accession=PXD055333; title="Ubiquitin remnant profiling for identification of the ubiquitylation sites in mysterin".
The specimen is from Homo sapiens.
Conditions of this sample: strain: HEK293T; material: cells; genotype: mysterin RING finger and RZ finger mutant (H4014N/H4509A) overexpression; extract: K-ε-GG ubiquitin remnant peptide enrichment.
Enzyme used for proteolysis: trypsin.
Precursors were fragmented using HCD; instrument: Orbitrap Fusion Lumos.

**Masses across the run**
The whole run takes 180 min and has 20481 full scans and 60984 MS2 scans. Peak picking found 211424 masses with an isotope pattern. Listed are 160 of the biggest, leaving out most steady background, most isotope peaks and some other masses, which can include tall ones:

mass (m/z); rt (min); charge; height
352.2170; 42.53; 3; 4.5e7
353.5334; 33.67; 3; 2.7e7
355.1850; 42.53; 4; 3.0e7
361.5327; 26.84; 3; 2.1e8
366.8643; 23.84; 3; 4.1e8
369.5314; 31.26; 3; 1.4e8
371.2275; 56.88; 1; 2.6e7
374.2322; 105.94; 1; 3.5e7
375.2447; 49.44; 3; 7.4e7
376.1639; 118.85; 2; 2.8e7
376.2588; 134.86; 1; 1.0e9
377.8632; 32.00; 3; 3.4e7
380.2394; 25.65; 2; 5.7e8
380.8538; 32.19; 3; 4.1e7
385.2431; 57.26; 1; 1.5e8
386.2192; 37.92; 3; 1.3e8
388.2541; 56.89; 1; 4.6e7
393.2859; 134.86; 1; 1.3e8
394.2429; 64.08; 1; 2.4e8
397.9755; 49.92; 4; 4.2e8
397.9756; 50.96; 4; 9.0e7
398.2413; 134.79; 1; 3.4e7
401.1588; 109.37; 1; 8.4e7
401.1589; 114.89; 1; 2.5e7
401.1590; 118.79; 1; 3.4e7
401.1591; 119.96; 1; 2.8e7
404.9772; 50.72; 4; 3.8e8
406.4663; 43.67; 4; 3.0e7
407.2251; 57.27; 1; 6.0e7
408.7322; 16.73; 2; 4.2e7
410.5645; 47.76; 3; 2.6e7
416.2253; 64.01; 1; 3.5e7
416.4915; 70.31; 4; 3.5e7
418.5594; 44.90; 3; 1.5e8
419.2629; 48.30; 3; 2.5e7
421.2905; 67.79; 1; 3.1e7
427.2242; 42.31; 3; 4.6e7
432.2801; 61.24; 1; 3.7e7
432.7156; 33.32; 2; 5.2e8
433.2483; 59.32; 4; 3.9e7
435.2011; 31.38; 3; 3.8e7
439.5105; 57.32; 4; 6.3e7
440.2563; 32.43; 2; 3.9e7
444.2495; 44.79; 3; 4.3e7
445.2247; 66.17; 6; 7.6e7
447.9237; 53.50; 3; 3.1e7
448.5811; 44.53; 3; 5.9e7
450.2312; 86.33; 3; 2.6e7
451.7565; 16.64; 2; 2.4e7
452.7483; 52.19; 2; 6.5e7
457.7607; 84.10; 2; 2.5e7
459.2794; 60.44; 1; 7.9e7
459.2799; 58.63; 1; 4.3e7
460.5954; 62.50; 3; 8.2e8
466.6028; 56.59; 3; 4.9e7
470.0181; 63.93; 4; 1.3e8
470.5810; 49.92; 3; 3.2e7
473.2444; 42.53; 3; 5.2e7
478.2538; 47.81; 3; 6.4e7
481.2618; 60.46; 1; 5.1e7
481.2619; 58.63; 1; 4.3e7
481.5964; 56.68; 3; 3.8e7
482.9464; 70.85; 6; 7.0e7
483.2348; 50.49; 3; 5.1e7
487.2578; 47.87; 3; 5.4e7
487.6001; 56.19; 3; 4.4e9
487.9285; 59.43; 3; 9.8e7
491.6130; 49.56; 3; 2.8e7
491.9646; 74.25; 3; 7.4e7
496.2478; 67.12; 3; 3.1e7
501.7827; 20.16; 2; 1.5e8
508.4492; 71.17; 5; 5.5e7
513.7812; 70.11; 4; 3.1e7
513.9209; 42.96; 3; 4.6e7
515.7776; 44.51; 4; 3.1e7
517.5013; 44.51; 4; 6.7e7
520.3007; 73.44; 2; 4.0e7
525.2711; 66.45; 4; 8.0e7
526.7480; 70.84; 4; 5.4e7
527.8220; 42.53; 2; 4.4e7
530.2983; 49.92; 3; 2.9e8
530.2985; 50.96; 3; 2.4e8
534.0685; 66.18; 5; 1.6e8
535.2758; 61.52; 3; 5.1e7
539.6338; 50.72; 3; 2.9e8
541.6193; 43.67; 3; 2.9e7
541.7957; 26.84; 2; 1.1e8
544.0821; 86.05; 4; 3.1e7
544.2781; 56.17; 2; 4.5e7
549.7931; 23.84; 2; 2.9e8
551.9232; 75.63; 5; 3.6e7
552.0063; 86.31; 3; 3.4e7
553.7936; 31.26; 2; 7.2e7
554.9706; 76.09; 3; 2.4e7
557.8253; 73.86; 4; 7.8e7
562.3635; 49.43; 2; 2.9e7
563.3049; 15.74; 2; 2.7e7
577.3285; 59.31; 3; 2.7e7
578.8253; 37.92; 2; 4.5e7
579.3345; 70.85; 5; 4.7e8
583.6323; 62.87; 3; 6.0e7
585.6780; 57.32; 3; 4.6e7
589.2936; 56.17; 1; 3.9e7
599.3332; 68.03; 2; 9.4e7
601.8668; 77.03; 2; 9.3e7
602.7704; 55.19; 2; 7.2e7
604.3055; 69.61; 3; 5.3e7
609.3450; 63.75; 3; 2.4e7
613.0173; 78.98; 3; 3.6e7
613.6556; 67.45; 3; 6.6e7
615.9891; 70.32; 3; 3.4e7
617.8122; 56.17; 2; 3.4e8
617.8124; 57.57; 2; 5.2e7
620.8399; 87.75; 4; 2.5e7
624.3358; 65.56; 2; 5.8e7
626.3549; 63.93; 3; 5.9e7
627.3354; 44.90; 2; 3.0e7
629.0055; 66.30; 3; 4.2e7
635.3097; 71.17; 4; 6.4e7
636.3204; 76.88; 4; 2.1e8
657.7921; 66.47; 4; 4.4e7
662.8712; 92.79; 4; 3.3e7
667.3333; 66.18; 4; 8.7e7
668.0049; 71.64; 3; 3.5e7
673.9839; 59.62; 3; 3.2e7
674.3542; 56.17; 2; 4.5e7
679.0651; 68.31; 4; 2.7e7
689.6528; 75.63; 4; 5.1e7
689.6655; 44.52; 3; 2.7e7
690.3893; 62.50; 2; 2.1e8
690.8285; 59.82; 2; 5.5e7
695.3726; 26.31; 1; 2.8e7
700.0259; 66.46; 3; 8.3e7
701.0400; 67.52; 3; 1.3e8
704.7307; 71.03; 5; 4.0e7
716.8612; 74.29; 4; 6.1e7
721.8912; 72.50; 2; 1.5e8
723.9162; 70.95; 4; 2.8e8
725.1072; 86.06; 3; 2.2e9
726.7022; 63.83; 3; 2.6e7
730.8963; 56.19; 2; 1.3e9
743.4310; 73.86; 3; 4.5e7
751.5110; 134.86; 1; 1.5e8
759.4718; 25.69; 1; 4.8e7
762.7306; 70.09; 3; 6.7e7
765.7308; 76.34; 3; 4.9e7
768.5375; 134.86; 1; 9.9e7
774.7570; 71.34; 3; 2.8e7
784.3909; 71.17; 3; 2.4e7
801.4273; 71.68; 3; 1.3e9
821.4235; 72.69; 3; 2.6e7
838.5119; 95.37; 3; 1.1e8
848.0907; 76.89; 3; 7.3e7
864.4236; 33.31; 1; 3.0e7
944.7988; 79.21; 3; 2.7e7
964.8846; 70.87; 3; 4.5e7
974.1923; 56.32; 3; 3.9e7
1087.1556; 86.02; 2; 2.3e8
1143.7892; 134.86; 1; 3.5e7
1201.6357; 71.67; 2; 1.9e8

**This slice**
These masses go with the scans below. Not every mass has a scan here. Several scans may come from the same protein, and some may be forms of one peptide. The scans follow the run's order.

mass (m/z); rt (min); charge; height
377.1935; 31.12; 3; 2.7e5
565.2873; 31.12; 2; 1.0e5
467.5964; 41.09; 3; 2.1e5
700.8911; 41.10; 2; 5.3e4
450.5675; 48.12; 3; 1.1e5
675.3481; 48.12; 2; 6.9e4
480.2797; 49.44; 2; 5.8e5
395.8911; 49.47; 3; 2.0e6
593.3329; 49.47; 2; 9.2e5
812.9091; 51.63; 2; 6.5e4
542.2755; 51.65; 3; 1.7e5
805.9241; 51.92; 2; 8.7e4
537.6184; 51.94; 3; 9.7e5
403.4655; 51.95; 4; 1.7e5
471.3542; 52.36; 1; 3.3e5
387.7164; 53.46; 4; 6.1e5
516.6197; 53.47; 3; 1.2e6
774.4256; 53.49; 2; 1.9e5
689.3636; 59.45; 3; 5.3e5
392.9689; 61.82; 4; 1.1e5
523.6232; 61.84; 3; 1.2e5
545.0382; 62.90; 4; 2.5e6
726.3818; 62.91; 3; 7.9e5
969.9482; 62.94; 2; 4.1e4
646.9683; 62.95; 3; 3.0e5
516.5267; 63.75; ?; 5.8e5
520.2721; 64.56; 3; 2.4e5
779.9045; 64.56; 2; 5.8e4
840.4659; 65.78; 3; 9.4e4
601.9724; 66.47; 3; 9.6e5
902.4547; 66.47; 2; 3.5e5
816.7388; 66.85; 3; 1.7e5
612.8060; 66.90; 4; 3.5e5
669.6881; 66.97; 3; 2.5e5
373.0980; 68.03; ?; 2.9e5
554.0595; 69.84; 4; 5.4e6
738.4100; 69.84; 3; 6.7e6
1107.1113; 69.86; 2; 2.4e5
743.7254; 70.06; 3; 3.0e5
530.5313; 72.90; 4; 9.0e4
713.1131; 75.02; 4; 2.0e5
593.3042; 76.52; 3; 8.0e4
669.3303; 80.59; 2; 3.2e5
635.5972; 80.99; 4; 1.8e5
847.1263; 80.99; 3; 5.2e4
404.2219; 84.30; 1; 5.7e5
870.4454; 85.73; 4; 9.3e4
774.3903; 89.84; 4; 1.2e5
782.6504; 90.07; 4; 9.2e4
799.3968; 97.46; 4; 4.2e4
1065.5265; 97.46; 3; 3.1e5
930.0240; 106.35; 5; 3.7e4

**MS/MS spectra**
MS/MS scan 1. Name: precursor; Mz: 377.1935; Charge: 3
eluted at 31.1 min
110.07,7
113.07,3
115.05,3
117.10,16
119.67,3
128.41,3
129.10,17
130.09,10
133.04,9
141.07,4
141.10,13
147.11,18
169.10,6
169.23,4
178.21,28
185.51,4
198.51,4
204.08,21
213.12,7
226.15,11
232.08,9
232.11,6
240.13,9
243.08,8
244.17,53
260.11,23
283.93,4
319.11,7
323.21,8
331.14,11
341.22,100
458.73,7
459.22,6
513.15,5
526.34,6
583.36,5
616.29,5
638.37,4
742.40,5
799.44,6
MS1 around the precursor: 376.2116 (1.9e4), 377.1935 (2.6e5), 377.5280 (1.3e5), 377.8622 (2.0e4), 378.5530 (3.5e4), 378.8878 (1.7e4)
Assigned peaks:
y1 147.11
y2 244.17
y3 341.22
y4 583.36
y6 799.44
b2 260.11
b3 331.14
y1-H2O 129.10
y1-NH3 130.09
y2-H2O 226.15
y3-H2O 323.21
a2 232.11
internal-C[+57.0215]A-CO 204.08
internal-C[+57.0215]A 232.08
internal-C[+57.0215]AS 319.11
internal-SEK[+114.0429] 459.22
imm C(cam) 133.04
Peptide matches:
* VC[+57.0215]ASEK[+114.0429]PPK (0.99)
Protein: Ubiquitin carboxyl-terminal hydrolase 5 (USP5, P45974)

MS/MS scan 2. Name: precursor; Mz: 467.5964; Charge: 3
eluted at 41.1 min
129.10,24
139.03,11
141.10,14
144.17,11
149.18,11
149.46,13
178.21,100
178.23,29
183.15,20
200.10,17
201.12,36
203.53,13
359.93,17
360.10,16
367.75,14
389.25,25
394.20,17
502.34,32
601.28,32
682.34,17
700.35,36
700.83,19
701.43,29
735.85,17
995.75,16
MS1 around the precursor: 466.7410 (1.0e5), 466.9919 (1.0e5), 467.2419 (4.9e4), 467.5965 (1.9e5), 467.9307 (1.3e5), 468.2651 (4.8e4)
Assigned peaks:
y2 389.25
y3 502.34
y5 701.43
b5 601.28
b6 700.35
y1-H2O 129.10
b6-H2O 682.34
Peptide matches:
* LKDDEVAQLK[+114.0429]K (0.90)
Protein: L-lactate dehydrogenase B chain (LDHB, P07195)

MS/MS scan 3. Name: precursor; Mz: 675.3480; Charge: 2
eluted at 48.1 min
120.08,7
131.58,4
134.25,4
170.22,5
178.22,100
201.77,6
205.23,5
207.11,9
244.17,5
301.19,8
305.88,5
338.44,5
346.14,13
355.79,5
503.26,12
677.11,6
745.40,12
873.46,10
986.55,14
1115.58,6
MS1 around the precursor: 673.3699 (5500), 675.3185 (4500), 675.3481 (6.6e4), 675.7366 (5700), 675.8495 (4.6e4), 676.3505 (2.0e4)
Assigned peaks:
y2 244.17
y3 301.19
y5 503.26
y6 745.40
y7 873.46
y8 986.55
y9 1115.58
b3-H2O 346.14
a2 207.11
imm F 120.08
Peptide matches:
* FSELQK[+114.0429]AMGPK (0.99)
Protein: Serine/threonine-protein phosphatase 2A 65 kDa regulatory subunit A beta isoform (PPP2R1B, P30154)

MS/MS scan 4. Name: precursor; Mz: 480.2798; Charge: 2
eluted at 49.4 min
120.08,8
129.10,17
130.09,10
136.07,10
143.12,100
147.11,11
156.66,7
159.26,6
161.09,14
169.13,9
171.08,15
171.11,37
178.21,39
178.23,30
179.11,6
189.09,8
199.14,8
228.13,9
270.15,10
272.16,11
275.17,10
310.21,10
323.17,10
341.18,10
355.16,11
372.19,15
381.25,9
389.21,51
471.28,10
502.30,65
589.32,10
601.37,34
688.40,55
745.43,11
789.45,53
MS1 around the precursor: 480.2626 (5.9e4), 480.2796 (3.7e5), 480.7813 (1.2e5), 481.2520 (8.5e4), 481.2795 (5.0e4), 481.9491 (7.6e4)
Assigned peaks:
y1 147.11
y2 275.17
y3 389.21
y4 502.30
y5 601.37
y6 688.40
y7 789.45
b2 171.11
b3 272.16
y1-H2O 129.10
y1-NH3 130.09
y3-NH3 372.19
b4-H2O 341.18
a2 143.12
precursor-H2O^2 471.28
internal-TS-CO 161.09
internal-TS-H2O 171.08
internal-TS 189.09
internal-IN 228.13
Peptide matches:
* GLTSVINQK (0.99)
Protein: L-lactate dehydrogenase B chain (LDHB, P07195)

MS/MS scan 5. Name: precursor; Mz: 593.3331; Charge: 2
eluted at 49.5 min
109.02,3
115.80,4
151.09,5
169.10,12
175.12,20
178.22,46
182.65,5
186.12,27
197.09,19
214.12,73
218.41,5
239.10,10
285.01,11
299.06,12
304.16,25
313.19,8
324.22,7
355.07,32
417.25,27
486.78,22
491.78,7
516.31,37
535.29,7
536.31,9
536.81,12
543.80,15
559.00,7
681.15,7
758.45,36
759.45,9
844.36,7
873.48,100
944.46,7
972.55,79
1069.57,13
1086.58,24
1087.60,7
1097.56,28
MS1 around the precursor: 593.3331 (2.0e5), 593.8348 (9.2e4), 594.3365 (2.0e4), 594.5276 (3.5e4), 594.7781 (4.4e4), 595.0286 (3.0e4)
Assigned peaks:
y1 175.12
y2 304.16
y3 417.25
y4 516.31
y5 758.45
y6 873.48
y7 972.55
y7^2 486.78
y8 1086.58
y8^2 543.80
b2 214.12
b3 313.19
y8-NH3 1069.57
y8-NH3^2 535.29
b2-NH3 197.09
a2 186.12
Peptide matches:
* VNVDK[+114.0429]VLER (0.99)
Protein: Vesicle-associated membrane protein 2 (VAMP2, P63027) (or a close relative)

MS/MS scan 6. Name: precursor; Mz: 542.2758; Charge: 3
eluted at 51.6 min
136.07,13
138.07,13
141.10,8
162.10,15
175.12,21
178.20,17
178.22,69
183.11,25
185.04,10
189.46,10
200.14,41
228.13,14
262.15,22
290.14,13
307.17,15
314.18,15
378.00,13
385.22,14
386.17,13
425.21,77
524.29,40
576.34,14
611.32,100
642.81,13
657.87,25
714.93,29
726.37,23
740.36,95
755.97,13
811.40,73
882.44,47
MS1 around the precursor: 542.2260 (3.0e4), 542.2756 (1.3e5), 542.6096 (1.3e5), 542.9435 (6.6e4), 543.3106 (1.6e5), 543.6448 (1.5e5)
Assigned peaks:
y1 175.12
y2 262.15
y3 425.21
y4 524.29
y5 611.32
y6 740.36
y7 811.40
y8 882.44
y10^2 642.81
b2 228.13
b5-NH3 726.37
a2 200.14
internal-K[+114.0429]A 314.18
imm Y 136.07
Peptide matches:
* QVLC[+57.0215]K[+114.0429]AAESVYSR (0.99)
Protein: V-type proton ATPase 116 kDa subunit a 2 (ATP6V0A2, Q9Y487)

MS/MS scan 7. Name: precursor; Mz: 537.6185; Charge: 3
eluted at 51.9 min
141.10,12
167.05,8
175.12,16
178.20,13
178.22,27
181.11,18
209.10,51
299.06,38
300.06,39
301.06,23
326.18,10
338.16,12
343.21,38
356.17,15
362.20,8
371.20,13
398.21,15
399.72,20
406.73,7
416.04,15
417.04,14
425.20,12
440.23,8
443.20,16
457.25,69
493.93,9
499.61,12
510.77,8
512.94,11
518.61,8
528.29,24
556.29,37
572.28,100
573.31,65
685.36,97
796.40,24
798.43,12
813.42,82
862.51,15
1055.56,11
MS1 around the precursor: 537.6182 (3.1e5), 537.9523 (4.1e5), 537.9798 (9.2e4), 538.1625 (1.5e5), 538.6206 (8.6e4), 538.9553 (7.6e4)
Assigned peaks:
y1 175.12
y3 343.21
y4 457.25
y5 572.28
y6 685.36
y7 813.42
y8 1055.56
b2 209.10
b3 356.17
b4 443.20
b5 556.29
b6 798.43
b6^2 399.72
y3-NH3 326.18
y4-NH3 440.23
y7-NH3 796.40
y7-H2O^2 398.21
b3-H2O 338.16
b4-H2O 425.20
a2 181.11
a5 528.29
internal-K[+114.0429]Q 371.20
Peptide matches:
* HAFSLK[+114.0429]QLDNPAR (0.99)
Protein: Ubiquitin carboxyl-terminal hydrolase 5 (USP5, P45974)

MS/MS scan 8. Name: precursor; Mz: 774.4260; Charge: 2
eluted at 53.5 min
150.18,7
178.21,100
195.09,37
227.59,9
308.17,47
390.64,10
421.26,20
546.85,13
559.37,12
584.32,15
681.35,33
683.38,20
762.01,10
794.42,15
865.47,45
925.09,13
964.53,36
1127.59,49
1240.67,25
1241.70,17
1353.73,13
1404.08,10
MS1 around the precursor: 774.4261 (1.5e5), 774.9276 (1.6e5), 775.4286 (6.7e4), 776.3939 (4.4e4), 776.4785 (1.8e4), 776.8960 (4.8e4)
Assigned peaks:
y6 681.35
y7 794.42
y8 865.47
y9 964.53
y10 1127.59
y11 1240.67
b2 195.09
b3 308.17
b4 421.26
b5 584.32
b6 683.38
Peptide matches:
* GHLLYVALSPGQHR (0.99)
Protein: Phosphoribosylformylglycinamidine synthase (PFAS, O15067)

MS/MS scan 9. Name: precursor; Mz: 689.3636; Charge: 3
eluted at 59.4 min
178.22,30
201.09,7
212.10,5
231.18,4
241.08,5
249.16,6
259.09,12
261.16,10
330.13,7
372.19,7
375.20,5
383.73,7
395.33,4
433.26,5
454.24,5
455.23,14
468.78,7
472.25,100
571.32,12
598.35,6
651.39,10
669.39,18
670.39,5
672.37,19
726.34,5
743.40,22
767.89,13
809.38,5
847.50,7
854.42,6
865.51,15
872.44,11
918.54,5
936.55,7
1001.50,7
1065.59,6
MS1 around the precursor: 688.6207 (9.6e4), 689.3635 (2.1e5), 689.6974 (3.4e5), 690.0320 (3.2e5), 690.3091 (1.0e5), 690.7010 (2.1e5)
Assigned peaks:
y2 261.16
y3 375.20
y4 472.25
y5 571.32
y6 672.37
y7 743.40
y8 872.44
y9 1001.50
b2 372.19
b4 598.35
b5 669.39
b6^2 383.73
b7 865.51
b7^2 433.26
b8 936.55
b8^2 468.78
b9 1065.59
y4-H2O 454.24
y4-NH3 455.23
y14-NH3^2 726.34
b5-H2O 651.39
b7-H2O 847.50
b8-H2O 918.54
internal-AE 201.09
internal-PN 212.10
internal-EE-H2O 241.08
internal-EE 259.09
internal-AEE 330.13
Peptide matches:
* EK[+114.0429]LIAPVAEEEATVPNNK (0.99)
Protein: L-lactate dehydrogenase B chain (LDHB, P07195)

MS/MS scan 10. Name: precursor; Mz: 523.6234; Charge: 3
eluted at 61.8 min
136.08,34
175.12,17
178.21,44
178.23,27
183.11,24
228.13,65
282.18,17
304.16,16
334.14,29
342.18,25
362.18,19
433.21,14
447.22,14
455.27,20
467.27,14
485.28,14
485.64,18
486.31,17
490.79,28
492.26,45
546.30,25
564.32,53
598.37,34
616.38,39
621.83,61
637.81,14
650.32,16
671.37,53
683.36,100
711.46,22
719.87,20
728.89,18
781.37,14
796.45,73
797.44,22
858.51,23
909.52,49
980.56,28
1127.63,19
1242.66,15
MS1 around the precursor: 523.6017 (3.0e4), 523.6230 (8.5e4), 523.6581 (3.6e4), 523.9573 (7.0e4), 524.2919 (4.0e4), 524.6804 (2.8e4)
Assigned peaks:
y1 175.12
y2 304.16
y3 546.30
y4 683.36
y4^2 342.18
y5 796.45
y6 909.52
y6^2 455.27
y7 980.56
y7^2 490.79
y8 1127.63
y8^2 564.32
y9 1242.66
y9^2 621.83
y10^2 671.37
b2 228.13
y11-NH3^2 719.87
internal-DFA 334.14
internal-VDFA 433.21
internal-DFAL 447.22
Peptide matches:
* LNVDFALIHK[+114.0429]ER (0.99)
Protein: Ribose-phosphate pyrophosphokinase 1 (PRPS1, P60891) (or a close relative)

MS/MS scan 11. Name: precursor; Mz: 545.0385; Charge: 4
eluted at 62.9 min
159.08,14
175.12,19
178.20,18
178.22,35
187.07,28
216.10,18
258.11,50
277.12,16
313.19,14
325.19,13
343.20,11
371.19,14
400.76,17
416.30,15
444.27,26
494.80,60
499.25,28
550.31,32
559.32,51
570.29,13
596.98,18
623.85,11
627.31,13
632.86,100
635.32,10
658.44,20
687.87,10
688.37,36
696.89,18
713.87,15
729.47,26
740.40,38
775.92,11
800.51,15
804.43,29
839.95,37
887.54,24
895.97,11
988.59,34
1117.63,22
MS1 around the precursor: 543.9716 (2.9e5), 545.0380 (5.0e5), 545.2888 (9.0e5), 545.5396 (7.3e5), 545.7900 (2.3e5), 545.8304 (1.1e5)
Assigned peaks:
y1 175.12
y3 416.30
y4 658.44
y5 729.47
y6 800.51
y6^2 400.76
y7 887.54
y7^2 444.27
y8 988.59
y8^2 494.80
y9 1117.63
y9^2 559.32
y10^2 632.86
y11^2 696.89
y12^2 740.40
y13^2 775.92
y14^2 804.43
y15^2 839.95
b2 187.07
b3 258.11
b4 371.19
b5 499.25
b6 570.29
b7 627.31
y9-H2O^2 550.31
y10-H2O^2 623.85
y11-NH3^2 688.37
a2 159.08
a4 343.20
internal-SQ 216.10
internal-FE 277.12
internal-ALQ 313.19
Peptide matches:
* ADALQAGASQFETSAAK[+114.0429]LKR (0.95)
* ADALQAGASQFETSAAKLK[+114.0429]R (0.05)
Too few site-determining ions to place the modification firmly.
Protein: Vesicle-associated membrane protein 2 (VAMP2, P63027) (or a close relative)

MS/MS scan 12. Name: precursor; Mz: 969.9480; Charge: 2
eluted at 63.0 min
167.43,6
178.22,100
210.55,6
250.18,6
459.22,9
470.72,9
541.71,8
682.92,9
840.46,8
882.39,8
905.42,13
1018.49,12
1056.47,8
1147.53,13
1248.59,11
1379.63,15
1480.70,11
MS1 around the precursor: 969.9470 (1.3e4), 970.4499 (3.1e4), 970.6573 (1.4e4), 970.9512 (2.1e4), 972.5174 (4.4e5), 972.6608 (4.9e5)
Assigned peaks:
y7 905.42
y8 1018.49
y9 1147.53
y10 1248.59
y11 1379.63
y12 1480.70
b3 459.22
Peptide matches:
* TDK[+114.0429]TMTELEIDMNQR (0.90)
Protein: Ubiquitin carboxyl-terminal hydrolase 5 (USP5, P45974)

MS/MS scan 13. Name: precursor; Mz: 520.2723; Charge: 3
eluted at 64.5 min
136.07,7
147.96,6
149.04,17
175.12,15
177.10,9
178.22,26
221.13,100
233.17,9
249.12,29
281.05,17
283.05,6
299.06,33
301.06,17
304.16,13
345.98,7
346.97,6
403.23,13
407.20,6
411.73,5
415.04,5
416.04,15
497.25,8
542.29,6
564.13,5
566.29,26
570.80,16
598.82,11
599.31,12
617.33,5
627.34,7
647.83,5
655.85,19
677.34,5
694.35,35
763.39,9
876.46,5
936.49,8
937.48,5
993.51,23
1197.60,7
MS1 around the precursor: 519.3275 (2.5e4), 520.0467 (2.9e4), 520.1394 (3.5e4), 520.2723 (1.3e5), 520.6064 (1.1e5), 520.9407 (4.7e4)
Assigned peaks:
y1 175.12
y2 304.16
y3 403.23
y5 694.35
y6 936.49
y8^2 570.80
y9 1197.60
y9^2 599.31
y10^2 655.85
b2 249.12
b5 566.29
b8 993.51
b8^2 497.25
y5-NH3 677.34
a2 221.13
imm Y 136.07
Peptide matches:
* TFLGFGK[+114.0429]QYVER (0.99)
Protein: Ubiquitin carboxyl-terminal hydrolase 5 (USP5, P45974)

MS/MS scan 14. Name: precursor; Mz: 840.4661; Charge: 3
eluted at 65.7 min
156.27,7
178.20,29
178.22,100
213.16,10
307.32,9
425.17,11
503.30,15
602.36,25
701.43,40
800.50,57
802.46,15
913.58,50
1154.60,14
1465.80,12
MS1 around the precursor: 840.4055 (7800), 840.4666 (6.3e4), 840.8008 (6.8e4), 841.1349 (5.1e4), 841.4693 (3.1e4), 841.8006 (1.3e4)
Assigned peaks:
y5 503.30
y6 602.36
y7 701.43
y8 800.50
y9 913.58
b2 213.16
Peptide matches:
* IVADKDYSVTANSK[+114.0429]IVVVTAGVR (0.70)
* IVADK[+114.0429]DYSVTANSKIVVVTAGVR (0.20)
Too few site-determining ions to place the modification firmly.
Protein: L-lactate dehydrogenase B chain (LDHB, P07195)

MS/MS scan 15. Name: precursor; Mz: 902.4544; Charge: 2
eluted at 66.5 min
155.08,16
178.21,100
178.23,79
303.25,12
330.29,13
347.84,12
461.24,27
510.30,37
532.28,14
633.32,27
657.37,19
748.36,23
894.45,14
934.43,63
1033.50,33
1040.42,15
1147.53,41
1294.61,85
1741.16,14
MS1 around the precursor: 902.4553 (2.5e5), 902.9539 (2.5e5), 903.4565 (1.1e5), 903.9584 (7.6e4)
Assigned peaks:
y4 461.24
y5 532.28
y6 633.32
y7 748.36
y8 934.43
y9 1033.50
y10 1147.53
y11 1294.61
b2 155.08
b4 510.30
b5 657.37
Peptide matches:
* GPIK[+114.0429]FNVWDTAGQEK (0.99)
Protein: GTP-binding nuclear protein Ran (RAN, P62826)

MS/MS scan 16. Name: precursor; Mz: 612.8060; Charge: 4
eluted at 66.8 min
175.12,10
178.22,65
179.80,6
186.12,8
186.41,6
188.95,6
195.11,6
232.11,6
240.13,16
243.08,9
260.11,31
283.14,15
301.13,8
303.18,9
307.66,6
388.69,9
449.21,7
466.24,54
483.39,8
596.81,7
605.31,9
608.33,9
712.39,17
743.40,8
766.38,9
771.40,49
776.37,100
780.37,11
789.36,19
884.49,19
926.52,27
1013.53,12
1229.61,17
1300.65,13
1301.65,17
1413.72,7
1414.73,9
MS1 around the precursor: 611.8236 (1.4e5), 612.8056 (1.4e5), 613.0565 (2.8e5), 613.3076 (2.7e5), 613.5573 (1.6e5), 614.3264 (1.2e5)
Assigned peaks:
y1 175.12
y2 303.18
y3 466.24
y5 776.37
y5^2 388.69
b2 260.11
b6 789.36
y3-NH3 449.21
a2 232.11
Peptide matches:
* VC[+57.0215]ASEK[+114.0429]PPKDLGYIYFYQR (0.80)
* VC[+57.0215]ASEKPPK[+114.0429]DLGYIYFYQR (0.10)
Too few site-determining ions to place the modification firmly.
Protein: Ubiquitin carboxyl-terminal hydrolase 5 (USP5, P45974)

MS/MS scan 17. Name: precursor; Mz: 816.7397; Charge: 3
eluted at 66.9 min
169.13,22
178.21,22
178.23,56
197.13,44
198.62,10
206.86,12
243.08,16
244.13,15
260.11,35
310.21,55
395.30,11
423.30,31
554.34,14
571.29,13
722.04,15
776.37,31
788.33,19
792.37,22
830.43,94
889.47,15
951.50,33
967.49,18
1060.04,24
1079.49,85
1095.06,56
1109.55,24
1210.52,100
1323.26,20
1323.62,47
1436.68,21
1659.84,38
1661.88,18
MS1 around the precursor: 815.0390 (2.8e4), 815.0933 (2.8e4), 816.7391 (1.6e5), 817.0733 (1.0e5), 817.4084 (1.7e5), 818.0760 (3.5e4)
Assigned peaks:
y5 776.37
y6 889.47
y8 1109.55
y13 1659.84
y13^2 830.43
y14^2 951.50
y17^2 1095.06
b2 260.11
Peptide matches:
* VC[+57.0215]ASEK[+114.0429]PPKDLGYIYFYQR (0.90)
Protein: Ubiquitin carboxyl-terminal hydrolase 5 (USP5, P45974)

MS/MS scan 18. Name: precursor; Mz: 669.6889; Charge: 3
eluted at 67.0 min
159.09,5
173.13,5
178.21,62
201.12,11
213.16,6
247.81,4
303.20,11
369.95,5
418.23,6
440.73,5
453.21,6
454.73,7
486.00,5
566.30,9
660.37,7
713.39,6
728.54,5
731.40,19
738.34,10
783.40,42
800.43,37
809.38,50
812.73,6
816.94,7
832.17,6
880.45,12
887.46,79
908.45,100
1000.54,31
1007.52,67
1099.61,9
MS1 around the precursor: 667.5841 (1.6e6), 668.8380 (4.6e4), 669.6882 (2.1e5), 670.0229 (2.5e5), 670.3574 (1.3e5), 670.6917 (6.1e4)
Assigned peaks: none made
Peptide matches: no peptide assigned

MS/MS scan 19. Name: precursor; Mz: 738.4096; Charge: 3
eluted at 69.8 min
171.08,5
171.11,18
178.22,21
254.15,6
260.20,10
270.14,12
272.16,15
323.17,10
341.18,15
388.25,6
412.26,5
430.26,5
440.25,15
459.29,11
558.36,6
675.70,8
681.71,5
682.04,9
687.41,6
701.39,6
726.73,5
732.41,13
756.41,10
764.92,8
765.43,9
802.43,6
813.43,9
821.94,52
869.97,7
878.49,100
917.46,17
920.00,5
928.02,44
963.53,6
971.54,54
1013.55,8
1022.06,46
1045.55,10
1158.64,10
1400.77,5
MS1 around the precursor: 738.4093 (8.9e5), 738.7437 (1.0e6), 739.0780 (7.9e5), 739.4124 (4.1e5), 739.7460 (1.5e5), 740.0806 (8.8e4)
Relative to scan 4, the neutral mass is about 1253.66 Da heavier. The peaks in common include that scan's b2 and b3. Shifted by that mass: scan 4's y1 to 1400.77 (y11 here).
Assigned peaks:
y2 260.20
y3 388.25
y4 459.29
y5 558.36
y6 687.41
y7 802.43
y8 917.46
y9 1045.55
y10 1158.64
y11 1400.77
y12^2 764.92
y13^2 821.94
y14^2 878.49
y15^2 928.02
y16^2 971.54
y17^2 1022.06
y17^3 681.71
b2 171.11
b3 272.16
y12-NH3^2 756.41
y13-NH3^2 813.43
y14-NH3^2 869.97
y17-NH3^2 1013.55
b3-H2O 254.15
b4-H2O 341.18
b5-H2O 440.25
precursor-H2O^3 732.41
internal-VAQL 412.26
y17^3 isotope 682.04
y12^2 isotope 765.43
Peptide matches:
* GLTSVINQK[+114.0429]LKDDEVAQLK (0.98)
Protein: L-lactate dehydrogenase B chain (LDHB, P07195)

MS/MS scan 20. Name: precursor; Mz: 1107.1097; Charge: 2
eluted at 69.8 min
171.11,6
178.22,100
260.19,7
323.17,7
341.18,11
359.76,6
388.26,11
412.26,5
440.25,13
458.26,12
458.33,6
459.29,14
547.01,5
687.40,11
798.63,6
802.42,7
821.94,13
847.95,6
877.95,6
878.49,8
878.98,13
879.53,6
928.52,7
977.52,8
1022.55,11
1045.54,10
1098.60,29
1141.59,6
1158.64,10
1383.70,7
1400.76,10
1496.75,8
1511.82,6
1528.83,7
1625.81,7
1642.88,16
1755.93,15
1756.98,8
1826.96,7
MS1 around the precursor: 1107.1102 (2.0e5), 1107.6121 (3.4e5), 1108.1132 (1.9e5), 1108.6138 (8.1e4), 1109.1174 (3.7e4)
Same neutral mass as scan 19, at another charge and at about the same time. Shared peaks include that scan's y4, y6, y7, y9, y10, y11, y13^2 and y14^2.
Assigned peaks:
y2 260.19
y3 388.26
y4 459.29
y6 687.40
y7 802.42
y9 1045.54
y10 1158.64
y11 1400.76
y12 1528.83
y13 1642.88
y13^2 821.94
y14 1755.93
y14^2 878.49
b2 171.11
b5 458.26
b15^2 877.95
b17^2 977.52
y10-NH3 1141.59
y12-NH3 1511.82
b4-H2O 341.18
b5-H2O 440.25
precursor-NH3^2 1098.60
internal-VAQL 412.26
Peptide matches:
* GLTSVINQK[+114.0429]LKDDEVAQLK (0.98)
Protein: L-lactate dehydrogenase B chain (LDHB, P07195)

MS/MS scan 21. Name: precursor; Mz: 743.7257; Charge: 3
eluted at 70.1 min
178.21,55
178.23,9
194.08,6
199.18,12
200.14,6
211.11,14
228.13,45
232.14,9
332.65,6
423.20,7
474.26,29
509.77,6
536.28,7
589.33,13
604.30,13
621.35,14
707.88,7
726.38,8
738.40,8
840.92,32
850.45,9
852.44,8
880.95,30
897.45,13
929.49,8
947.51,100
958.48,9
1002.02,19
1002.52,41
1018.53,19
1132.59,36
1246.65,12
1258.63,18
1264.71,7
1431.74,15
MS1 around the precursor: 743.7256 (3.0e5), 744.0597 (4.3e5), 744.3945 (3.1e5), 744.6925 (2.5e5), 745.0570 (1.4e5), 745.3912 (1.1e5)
Assigned peaks:
y2 232.14
y4 621.35
y6 850.45
y7 947.51
y7^2 474.26
y8 1018.53
y8^2 509.77
y9 1132.59
y12 1431.74
b2 228.13
y7-H2O 929.49
b2-NH3 211.11
Peptide matches:
* VQLDTIQGELNAPTQFK[+114.0429]GR (0.90)
Protein: Nucleoporin p54 (NUP54, Q7Z3B4)

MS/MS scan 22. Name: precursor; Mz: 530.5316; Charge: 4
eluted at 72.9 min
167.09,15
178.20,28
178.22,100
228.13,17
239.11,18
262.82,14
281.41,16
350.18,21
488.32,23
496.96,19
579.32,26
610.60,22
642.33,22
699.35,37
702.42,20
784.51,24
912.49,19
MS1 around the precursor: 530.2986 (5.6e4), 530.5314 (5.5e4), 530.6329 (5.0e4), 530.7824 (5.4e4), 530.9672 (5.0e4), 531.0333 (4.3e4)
Assigned peaks:
y3 488.32
y5 702.42
b5 642.33
Peptide matches:
* MLHFLTAVVGSTC[+57.0215]DVK[+114.0429]VK (0.55)
* something unlisted (0.45)
Protein: Ataxin-2-like protein (ATXN2L, Q8WWM7), if the peptide is right

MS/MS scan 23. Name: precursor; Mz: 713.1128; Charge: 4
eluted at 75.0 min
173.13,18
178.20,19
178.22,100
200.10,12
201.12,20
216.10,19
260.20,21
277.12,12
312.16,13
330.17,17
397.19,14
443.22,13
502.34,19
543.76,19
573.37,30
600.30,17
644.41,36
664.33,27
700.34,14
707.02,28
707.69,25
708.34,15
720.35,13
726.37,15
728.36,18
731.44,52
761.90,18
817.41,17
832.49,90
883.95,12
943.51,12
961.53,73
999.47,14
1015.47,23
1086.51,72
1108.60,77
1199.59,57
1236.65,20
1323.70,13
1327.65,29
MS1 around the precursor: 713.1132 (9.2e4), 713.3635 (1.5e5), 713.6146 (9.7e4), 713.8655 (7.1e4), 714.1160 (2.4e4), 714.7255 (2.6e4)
Assigned peaks:
y2 260.20
y3 502.34
y4 573.37
y5 644.41
y6 731.44
y7 832.49
y8 961.53
y9 1108.60
y10 1236.65
y11 1323.70
y13^2 726.37
y14^2 761.90
b2 201.12
b3 330.17
b9 1015.47
b10 1086.51
b10^2 543.76
b11 1199.59
b11^2 600.30
b12 1327.65
b12^2 664.33
b14^2 728.36
y8-H2O 943.51
y15-NH3^2 817.41
b3-H2O 312.16
a2 173.13
internal-QA 200.10
internal-SQ 216.10
internal-FE 277.12
Peptide matches:
* LSELDDRADALQAGASQFETSAAK[+114.0429]LK (0.99)
Protein: Vesicle-associated membrane protein 2 (VAMP2, P63027) (or a close relative)

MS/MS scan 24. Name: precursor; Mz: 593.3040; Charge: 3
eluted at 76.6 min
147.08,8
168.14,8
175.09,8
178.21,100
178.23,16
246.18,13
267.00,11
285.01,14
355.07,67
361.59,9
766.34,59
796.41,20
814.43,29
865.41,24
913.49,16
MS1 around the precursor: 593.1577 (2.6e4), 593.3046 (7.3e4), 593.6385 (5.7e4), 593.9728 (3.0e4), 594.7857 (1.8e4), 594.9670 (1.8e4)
Assigned peaks:
y2 246.18
y7 766.34
y8 865.41
b7 814.43
b8 913.49
b7-H2O 796.41
Peptide matches:
* MLHFLTAVVGSTC[+57.0215]DVK (0.90)
Protein: Ataxin-2-like protein (ATXN2L, Q8WWM7)

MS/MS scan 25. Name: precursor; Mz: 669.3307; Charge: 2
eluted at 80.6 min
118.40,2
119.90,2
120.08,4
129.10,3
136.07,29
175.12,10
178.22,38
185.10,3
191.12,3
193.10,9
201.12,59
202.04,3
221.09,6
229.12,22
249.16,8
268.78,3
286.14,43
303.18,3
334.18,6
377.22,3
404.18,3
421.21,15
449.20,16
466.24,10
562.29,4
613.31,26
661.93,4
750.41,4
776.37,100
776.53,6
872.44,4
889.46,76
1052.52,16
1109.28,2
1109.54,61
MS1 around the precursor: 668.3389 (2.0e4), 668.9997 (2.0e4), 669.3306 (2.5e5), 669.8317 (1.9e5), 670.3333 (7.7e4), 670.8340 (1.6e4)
Against scan 17, this peptide measures about 1110.55 Da lighter. Recurring here: scan 17's y5, y6 and y8.
Assigned peaks:
y1 175.12
y2 303.18
y3 466.24
y4 613.31
y5 776.37
y6 889.46
y7 1052.52
y8 1109.54
b2 229.12
b3 286.14
b4 449.20
b5 562.29
y6-NH3 872.44
a2 201.12
a4 421.21
internal-GY-CO 193.10
internal-GY 221.09
internal-LGY 334.18
imm F 120.08
imm Y 136.07
Peptide matches:
* DLGYIYFYQR (0.99)
Protein: Ubiquitin carboxyl-terminal hydrolase 5 (USP5, P45974)

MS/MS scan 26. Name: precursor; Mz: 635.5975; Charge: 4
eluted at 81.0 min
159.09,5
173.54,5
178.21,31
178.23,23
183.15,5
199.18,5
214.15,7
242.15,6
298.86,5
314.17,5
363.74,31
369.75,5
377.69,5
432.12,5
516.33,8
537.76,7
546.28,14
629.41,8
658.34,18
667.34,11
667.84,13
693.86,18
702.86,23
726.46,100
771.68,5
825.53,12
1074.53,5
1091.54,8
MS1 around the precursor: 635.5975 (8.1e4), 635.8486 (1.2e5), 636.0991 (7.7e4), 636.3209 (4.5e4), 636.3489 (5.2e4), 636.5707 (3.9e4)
Assigned peaks:
y3 516.33
y4 629.41
y5 726.46
y5^2 363.74
y6 825.53
b2 242.15
b10 1091.54
b10^2 546.28
b12^2 667.34
b13^2 702.86
b10-NH3 1074.53
b10-NH3^2 537.76
b12-H2O^2 658.34
b13-H2O^2 693.86
a2 214.15
internal-ALE 314.17
b12^2 isotope 667.84
Peptide matches:
* QISQEHTPVALEAYFVPLVK[+114.0429]R (0.90)
Protein: Serine/threonine-protein phosphatase 2A 65 kDa regulatory subunit A beta isoform (PPP2R1B, P30154)

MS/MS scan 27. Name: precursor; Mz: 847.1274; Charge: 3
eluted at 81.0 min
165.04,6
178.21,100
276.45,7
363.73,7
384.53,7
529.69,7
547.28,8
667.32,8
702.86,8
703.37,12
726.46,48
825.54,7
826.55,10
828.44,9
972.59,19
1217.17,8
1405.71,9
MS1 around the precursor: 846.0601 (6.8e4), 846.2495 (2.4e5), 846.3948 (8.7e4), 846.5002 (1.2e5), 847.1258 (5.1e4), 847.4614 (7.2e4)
The same neutral mass as scan 26, in a different charge state and at about the same time. The peaks in common include that scan's b13^2, y5, y5^2 and y6.
Assigned peaks:
y5 726.46
y5^2 363.73
y6 825.54
y7 972.59
b13^2 702.86
Peptide matches:
* QISQEHTPVALEAYFVPLVK[+114.0429]R (0.60)
* something unlisted (0.40)
Protein: Serine/threonine-protein phosphatase 2A 65 kDa regulatory subunit A beta isoform (PPP2R1B, P30154), if the peptide is right

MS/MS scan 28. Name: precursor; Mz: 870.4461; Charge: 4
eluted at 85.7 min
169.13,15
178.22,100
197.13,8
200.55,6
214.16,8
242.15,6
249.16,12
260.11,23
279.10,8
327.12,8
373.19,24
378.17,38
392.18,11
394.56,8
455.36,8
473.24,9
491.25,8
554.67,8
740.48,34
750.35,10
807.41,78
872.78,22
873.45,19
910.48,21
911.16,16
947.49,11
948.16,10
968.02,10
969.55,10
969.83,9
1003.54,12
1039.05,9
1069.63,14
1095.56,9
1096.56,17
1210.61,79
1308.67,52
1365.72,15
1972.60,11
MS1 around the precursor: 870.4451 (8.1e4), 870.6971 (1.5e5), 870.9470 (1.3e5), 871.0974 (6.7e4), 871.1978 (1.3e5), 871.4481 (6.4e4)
Assigned peaks:
y7 1095.56
y14^2 968.02
y15^2 1003.54
y16^2 1039.05
y17^2 1096.56
y19^2 1210.61
y19^3 807.41
y21^2 1308.67
y21^3 872.78
y22^3 910.48
b3 378.17
b4 491.25
b6 750.35
b4-H2O 473.24
internal-PV-CO 169.13
internal-PV 197.13
internal-QL-CO 214.16
internal-QL 242.15
internal-MQ 260.11
internal-DY 279.10
internal-IMQ 373.19
internal-DYI 392.18
Peptide matches:
* VDYIMQLPVPMDAALNKEELLEYEEKK[+114.0429]R (0.40)
* VDYIMQLPVPMDAALNKEELLEYEEK[+114.0429]KR (0.35)
* VDYIMQLPVPMDAALNK[+114.0429]EELLEYEEKKR (0.10)
Too few site-determining ions to place the modification firmly.
Protein: Ubiquitin carboxyl-terminal hydrolase 5 (USP5, P45974)

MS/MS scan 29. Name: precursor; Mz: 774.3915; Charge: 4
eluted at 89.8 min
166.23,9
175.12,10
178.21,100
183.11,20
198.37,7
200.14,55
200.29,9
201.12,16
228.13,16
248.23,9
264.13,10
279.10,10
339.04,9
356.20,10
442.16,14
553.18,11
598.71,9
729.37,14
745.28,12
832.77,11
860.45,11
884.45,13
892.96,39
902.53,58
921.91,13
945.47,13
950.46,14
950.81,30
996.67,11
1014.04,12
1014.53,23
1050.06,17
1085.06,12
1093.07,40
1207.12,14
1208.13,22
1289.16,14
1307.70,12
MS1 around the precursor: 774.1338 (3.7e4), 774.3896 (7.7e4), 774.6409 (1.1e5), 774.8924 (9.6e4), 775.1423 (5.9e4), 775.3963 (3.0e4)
Assigned peaks:
y1 175.12
y7 902.53
y14^2 892.96
y15^2 1014.04
y17^2 1093.07
y19^2 1207.12
b2 228.13
b3 356.20
b22^3 950.46
y14-NH3^2 884.45
a2 200.14
internal-YYD 442.16
Peptide matches:
* NLQYYDISAK[+114.0429]SNYNFEKPFLWLAR (0.85)
* NLQYYDISAKSNYNFEK[+114.0429]PFLWLAR (0.05)
Too few site-determining ions to place the modification firmly.
Protein: GTP-binding nuclear protein Ran (RAN, P62826)

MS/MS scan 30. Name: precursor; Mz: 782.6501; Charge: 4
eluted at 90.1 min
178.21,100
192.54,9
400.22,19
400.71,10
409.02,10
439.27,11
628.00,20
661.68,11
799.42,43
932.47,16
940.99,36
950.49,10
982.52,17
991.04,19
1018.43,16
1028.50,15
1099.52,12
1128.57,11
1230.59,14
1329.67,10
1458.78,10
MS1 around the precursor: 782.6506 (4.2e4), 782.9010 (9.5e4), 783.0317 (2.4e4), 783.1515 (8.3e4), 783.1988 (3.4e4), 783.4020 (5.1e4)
Assigned peaks:
y6 799.42
y6^2 400.22
y8 1028.50
y9 1099.52
y10 1230.59
y15^2 940.99
y15-NH3^2 932.47
b9-NH3 1018.43
Peptide matches:
* FGTEWAQNTIVPK[+114.0429]VLVMANDPNYLHR (0.60)
* something unlisted (0.40)
Protein: Serine/threonine-protein phosphatase 2A 65 kDa regulatory subunit A beta isoform (PPP2R1B, P30154), if the peptide is right

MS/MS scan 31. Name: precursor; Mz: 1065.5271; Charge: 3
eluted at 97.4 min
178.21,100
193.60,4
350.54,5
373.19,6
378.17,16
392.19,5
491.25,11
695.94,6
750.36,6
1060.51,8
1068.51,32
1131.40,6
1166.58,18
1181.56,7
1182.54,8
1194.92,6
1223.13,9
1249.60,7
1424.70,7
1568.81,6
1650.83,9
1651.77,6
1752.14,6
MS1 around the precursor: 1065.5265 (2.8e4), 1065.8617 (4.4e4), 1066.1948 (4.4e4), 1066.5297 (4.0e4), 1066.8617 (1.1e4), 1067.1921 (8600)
Assigned peaks:
y9 1181.56
y12 1650.83
y17^2 1068.51
y19^2 1166.58
y20^2 1223.13
b3 378.17
b4 491.25
b6 750.36
internal-IMQ 373.19
internal-DYI 392.19
Peptide matches:
* VDYIMQLPVPMDAALNK[+114.0429]EELLEYEEK (0.90)
Protein: Ubiquitin carboxyl-terminal hydrolase 5 (USP5, P45974)

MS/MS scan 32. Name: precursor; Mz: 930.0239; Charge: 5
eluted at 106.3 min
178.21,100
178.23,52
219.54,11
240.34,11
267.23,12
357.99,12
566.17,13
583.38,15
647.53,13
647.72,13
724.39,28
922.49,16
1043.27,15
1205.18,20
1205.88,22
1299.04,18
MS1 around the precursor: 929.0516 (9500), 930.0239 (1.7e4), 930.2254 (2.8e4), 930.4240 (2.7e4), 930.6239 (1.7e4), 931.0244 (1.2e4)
Assigned peaks: none made
Peptide matches: no peptide assigned

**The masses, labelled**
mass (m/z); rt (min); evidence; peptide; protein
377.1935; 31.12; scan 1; VC[+57.0215]ASEK[+114.0429]PPK; USP5
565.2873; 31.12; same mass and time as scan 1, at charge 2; VC[+57.0215]ASEK[+114.0429]PPK; USP5
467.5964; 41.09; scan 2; LKDDEVAQLK[+114.0429]K; LDHB
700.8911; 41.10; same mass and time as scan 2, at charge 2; LKDDEVAQLK[+114.0429]K; LDHB
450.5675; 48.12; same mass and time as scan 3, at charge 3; FSELQK[+114.0429]AMGPK; PPP2R1B
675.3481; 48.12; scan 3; FSELQK[+114.0429]AMGPK; PPP2R1B
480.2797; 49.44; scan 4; GLTSVINQK; LDHB
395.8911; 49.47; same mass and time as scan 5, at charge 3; VNVDK[+114.0429]VLER; VAMP2 (or a close relative)
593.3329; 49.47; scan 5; VNVDK[+114.0429]VLER; VAMP2 (or a close relative)
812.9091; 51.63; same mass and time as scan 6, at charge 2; QVLC[+57.0215]K[+114.0429]AAESVYSR; ATP6V0A2
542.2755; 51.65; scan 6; QVLC[+57.0215]K[+114.0429]AAESVYSR; ATP6V0A2
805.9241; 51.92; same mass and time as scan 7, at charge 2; HAFSLK[+114.0429]QLDNPAR; USP5
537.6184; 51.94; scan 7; HAFSLK[+114.0429]QLDNPAR; USP5
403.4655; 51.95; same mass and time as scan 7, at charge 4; HAFSLK[+114.0429]QLDNPAR; USP5
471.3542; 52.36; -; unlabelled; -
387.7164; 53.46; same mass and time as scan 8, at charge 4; GHLLYVALSPGQHR; PFAS
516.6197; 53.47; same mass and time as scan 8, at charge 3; GHLLYVALSPGQHR; PFAS
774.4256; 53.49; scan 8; GHLLYVALSPGQHR; PFAS
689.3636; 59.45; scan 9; EK[+114.0429]LIAPVAEEEATVPNNK; LDHB
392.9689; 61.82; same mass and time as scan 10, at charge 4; LNVDFALIHK[+114.0429]ER; PRPS1 (or a close relative)
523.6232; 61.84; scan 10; LNVDFALIHK[+114.0429]ER; PRPS1 (or a close relative)
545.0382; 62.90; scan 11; ADALQAGASQFETSAAK[+114.0429]LKR (site uncertain); VAMP2 (or a close relative)
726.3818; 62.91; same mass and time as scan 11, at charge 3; ADALQAGASQFETSAAK[+114.0429]LKR (site uncertain); VAMP2 (or a close relative)
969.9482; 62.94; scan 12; TDK[+114.0429]TMTELEIDMNQR; USP5
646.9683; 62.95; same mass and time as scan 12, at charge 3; TDK[+114.0429]TMTELEIDMNQR; USP5
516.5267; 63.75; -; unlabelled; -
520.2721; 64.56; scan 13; TFLGFGK[+114.0429]QYVER; USP5
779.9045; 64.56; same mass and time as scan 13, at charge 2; TFLGFGK[+114.0429]QYVER; USP5
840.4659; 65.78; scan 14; IVADKDYSVTANSK[+114.0429]IVVVTAGVR (site uncertain); LDHB
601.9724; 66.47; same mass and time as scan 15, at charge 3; GPIK[+114.0429]FNVWDTAGQEK; RAN
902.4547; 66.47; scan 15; GPIK[+114.0429]FNVWDTAGQEK; RAN
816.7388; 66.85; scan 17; VC[+57.0215]ASEK[+114.0429]PPKDLGYIYFYQR; USP5
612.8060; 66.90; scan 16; VC[+57.0215]ASEK[+114.0429]PPKDLGYIYFYQR (site uncertain); USP5
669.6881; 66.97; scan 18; unlabelled; -
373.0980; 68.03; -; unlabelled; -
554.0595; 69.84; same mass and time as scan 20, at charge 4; GLTSVINQK[+114.0429]LKDDEVAQLK; LDHB
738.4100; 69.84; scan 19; GLTSVINQK[+114.0429]LKDDEVAQLK; LDHB
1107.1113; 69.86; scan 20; GLTSVINQK[+114.0429]LKDDEVAQLK; LDHB
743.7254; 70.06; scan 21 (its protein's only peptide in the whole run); VQLDTIQGELNAPTQFK[+114.0429]GR; NUP54 (rests on one peptide)
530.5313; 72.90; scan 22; MLHFLTAVVGSTC[+57.0215]DVK[+114.0429]VK (uncertain); ATXN2L, if the peptide is right
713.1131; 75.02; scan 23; LSELDDRADALQAGASQFETSAAK[+114.0429]LK; VAMP2 (or a close relative)
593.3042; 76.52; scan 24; MLHFLTAVVGSTC[+57.0215]DVK; ATXN2L
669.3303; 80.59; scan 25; DLGYIYFYQR; USP5
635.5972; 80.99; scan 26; QISQEHTPVALEAYFVPLVK[+114.0429]R; PPP2R1B
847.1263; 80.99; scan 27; QISQEHTPVALEAYFVPLVK[+114.0429]R (uncertain); PPP2R1B, if the peptide is right
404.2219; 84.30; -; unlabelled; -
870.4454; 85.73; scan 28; VDYIMQLPVPMDAALNKEELLEYEEKK[+114.0429]R (site uncertain); USP5
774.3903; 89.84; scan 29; NLQYYDISAK[+114.0429]SNYNFEKPFLWLAR (site uncertain); RAN
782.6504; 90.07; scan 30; FGTEWAQNTIVPK[+114.0429]VLVMANDPNYLHR (uncertain); PPP2R1B, if the peptide is right
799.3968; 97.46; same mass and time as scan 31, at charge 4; VDYIMQLPVPMDAALNK[+114.0429]EELLEYEEK; USP5
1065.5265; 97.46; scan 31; VDYIMQLPVPMDAALNK[+114.0429]EELLEYEEK; USP5
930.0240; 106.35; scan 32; unlabelled; -

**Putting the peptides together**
- Scans 1, 7, 12, 13, 16, 17, 25, 28 and 31: 8 peptides of Ubiquitin carboxyl-terminal hydrolase 5 (USP5, P45974). These scans cover residues 49-60, 179-191, 289-303, 483-510 and 837-855 of its 858 residues.
- Scans 2, 4, 9, 14, 19 and 20: 5 peptides of L-lactate dehydrogenase B chain (LDHB, P07195). These scans cover residues 6-23, 78-100 and 300-319 of its 334 residues.
- Scans 3 and 26: 2 peptides of Serine/threonine-protein phosphatase 2A 65 kDa regulatory subunit A beta isoform (PPP2R1B, P30154). These scans cover residues 126-146 and 279-289 of its 601 residues. Scans 27 and 30 may belong here too.
- Scans 5, 11 and 23: 3 peptides of Vesicle-associated membrane protein 2 (VAMP2, P63027). These scans cover residues 48-56 and 60-86 of its 116 residues. Each could also come from a close relative.
- Scans 15 and 29: 2 peptides of GTP-binding nuclear protein Ran (RAN, P62826). These scans cover residues 57-71 and 143-166 of its 216 residues.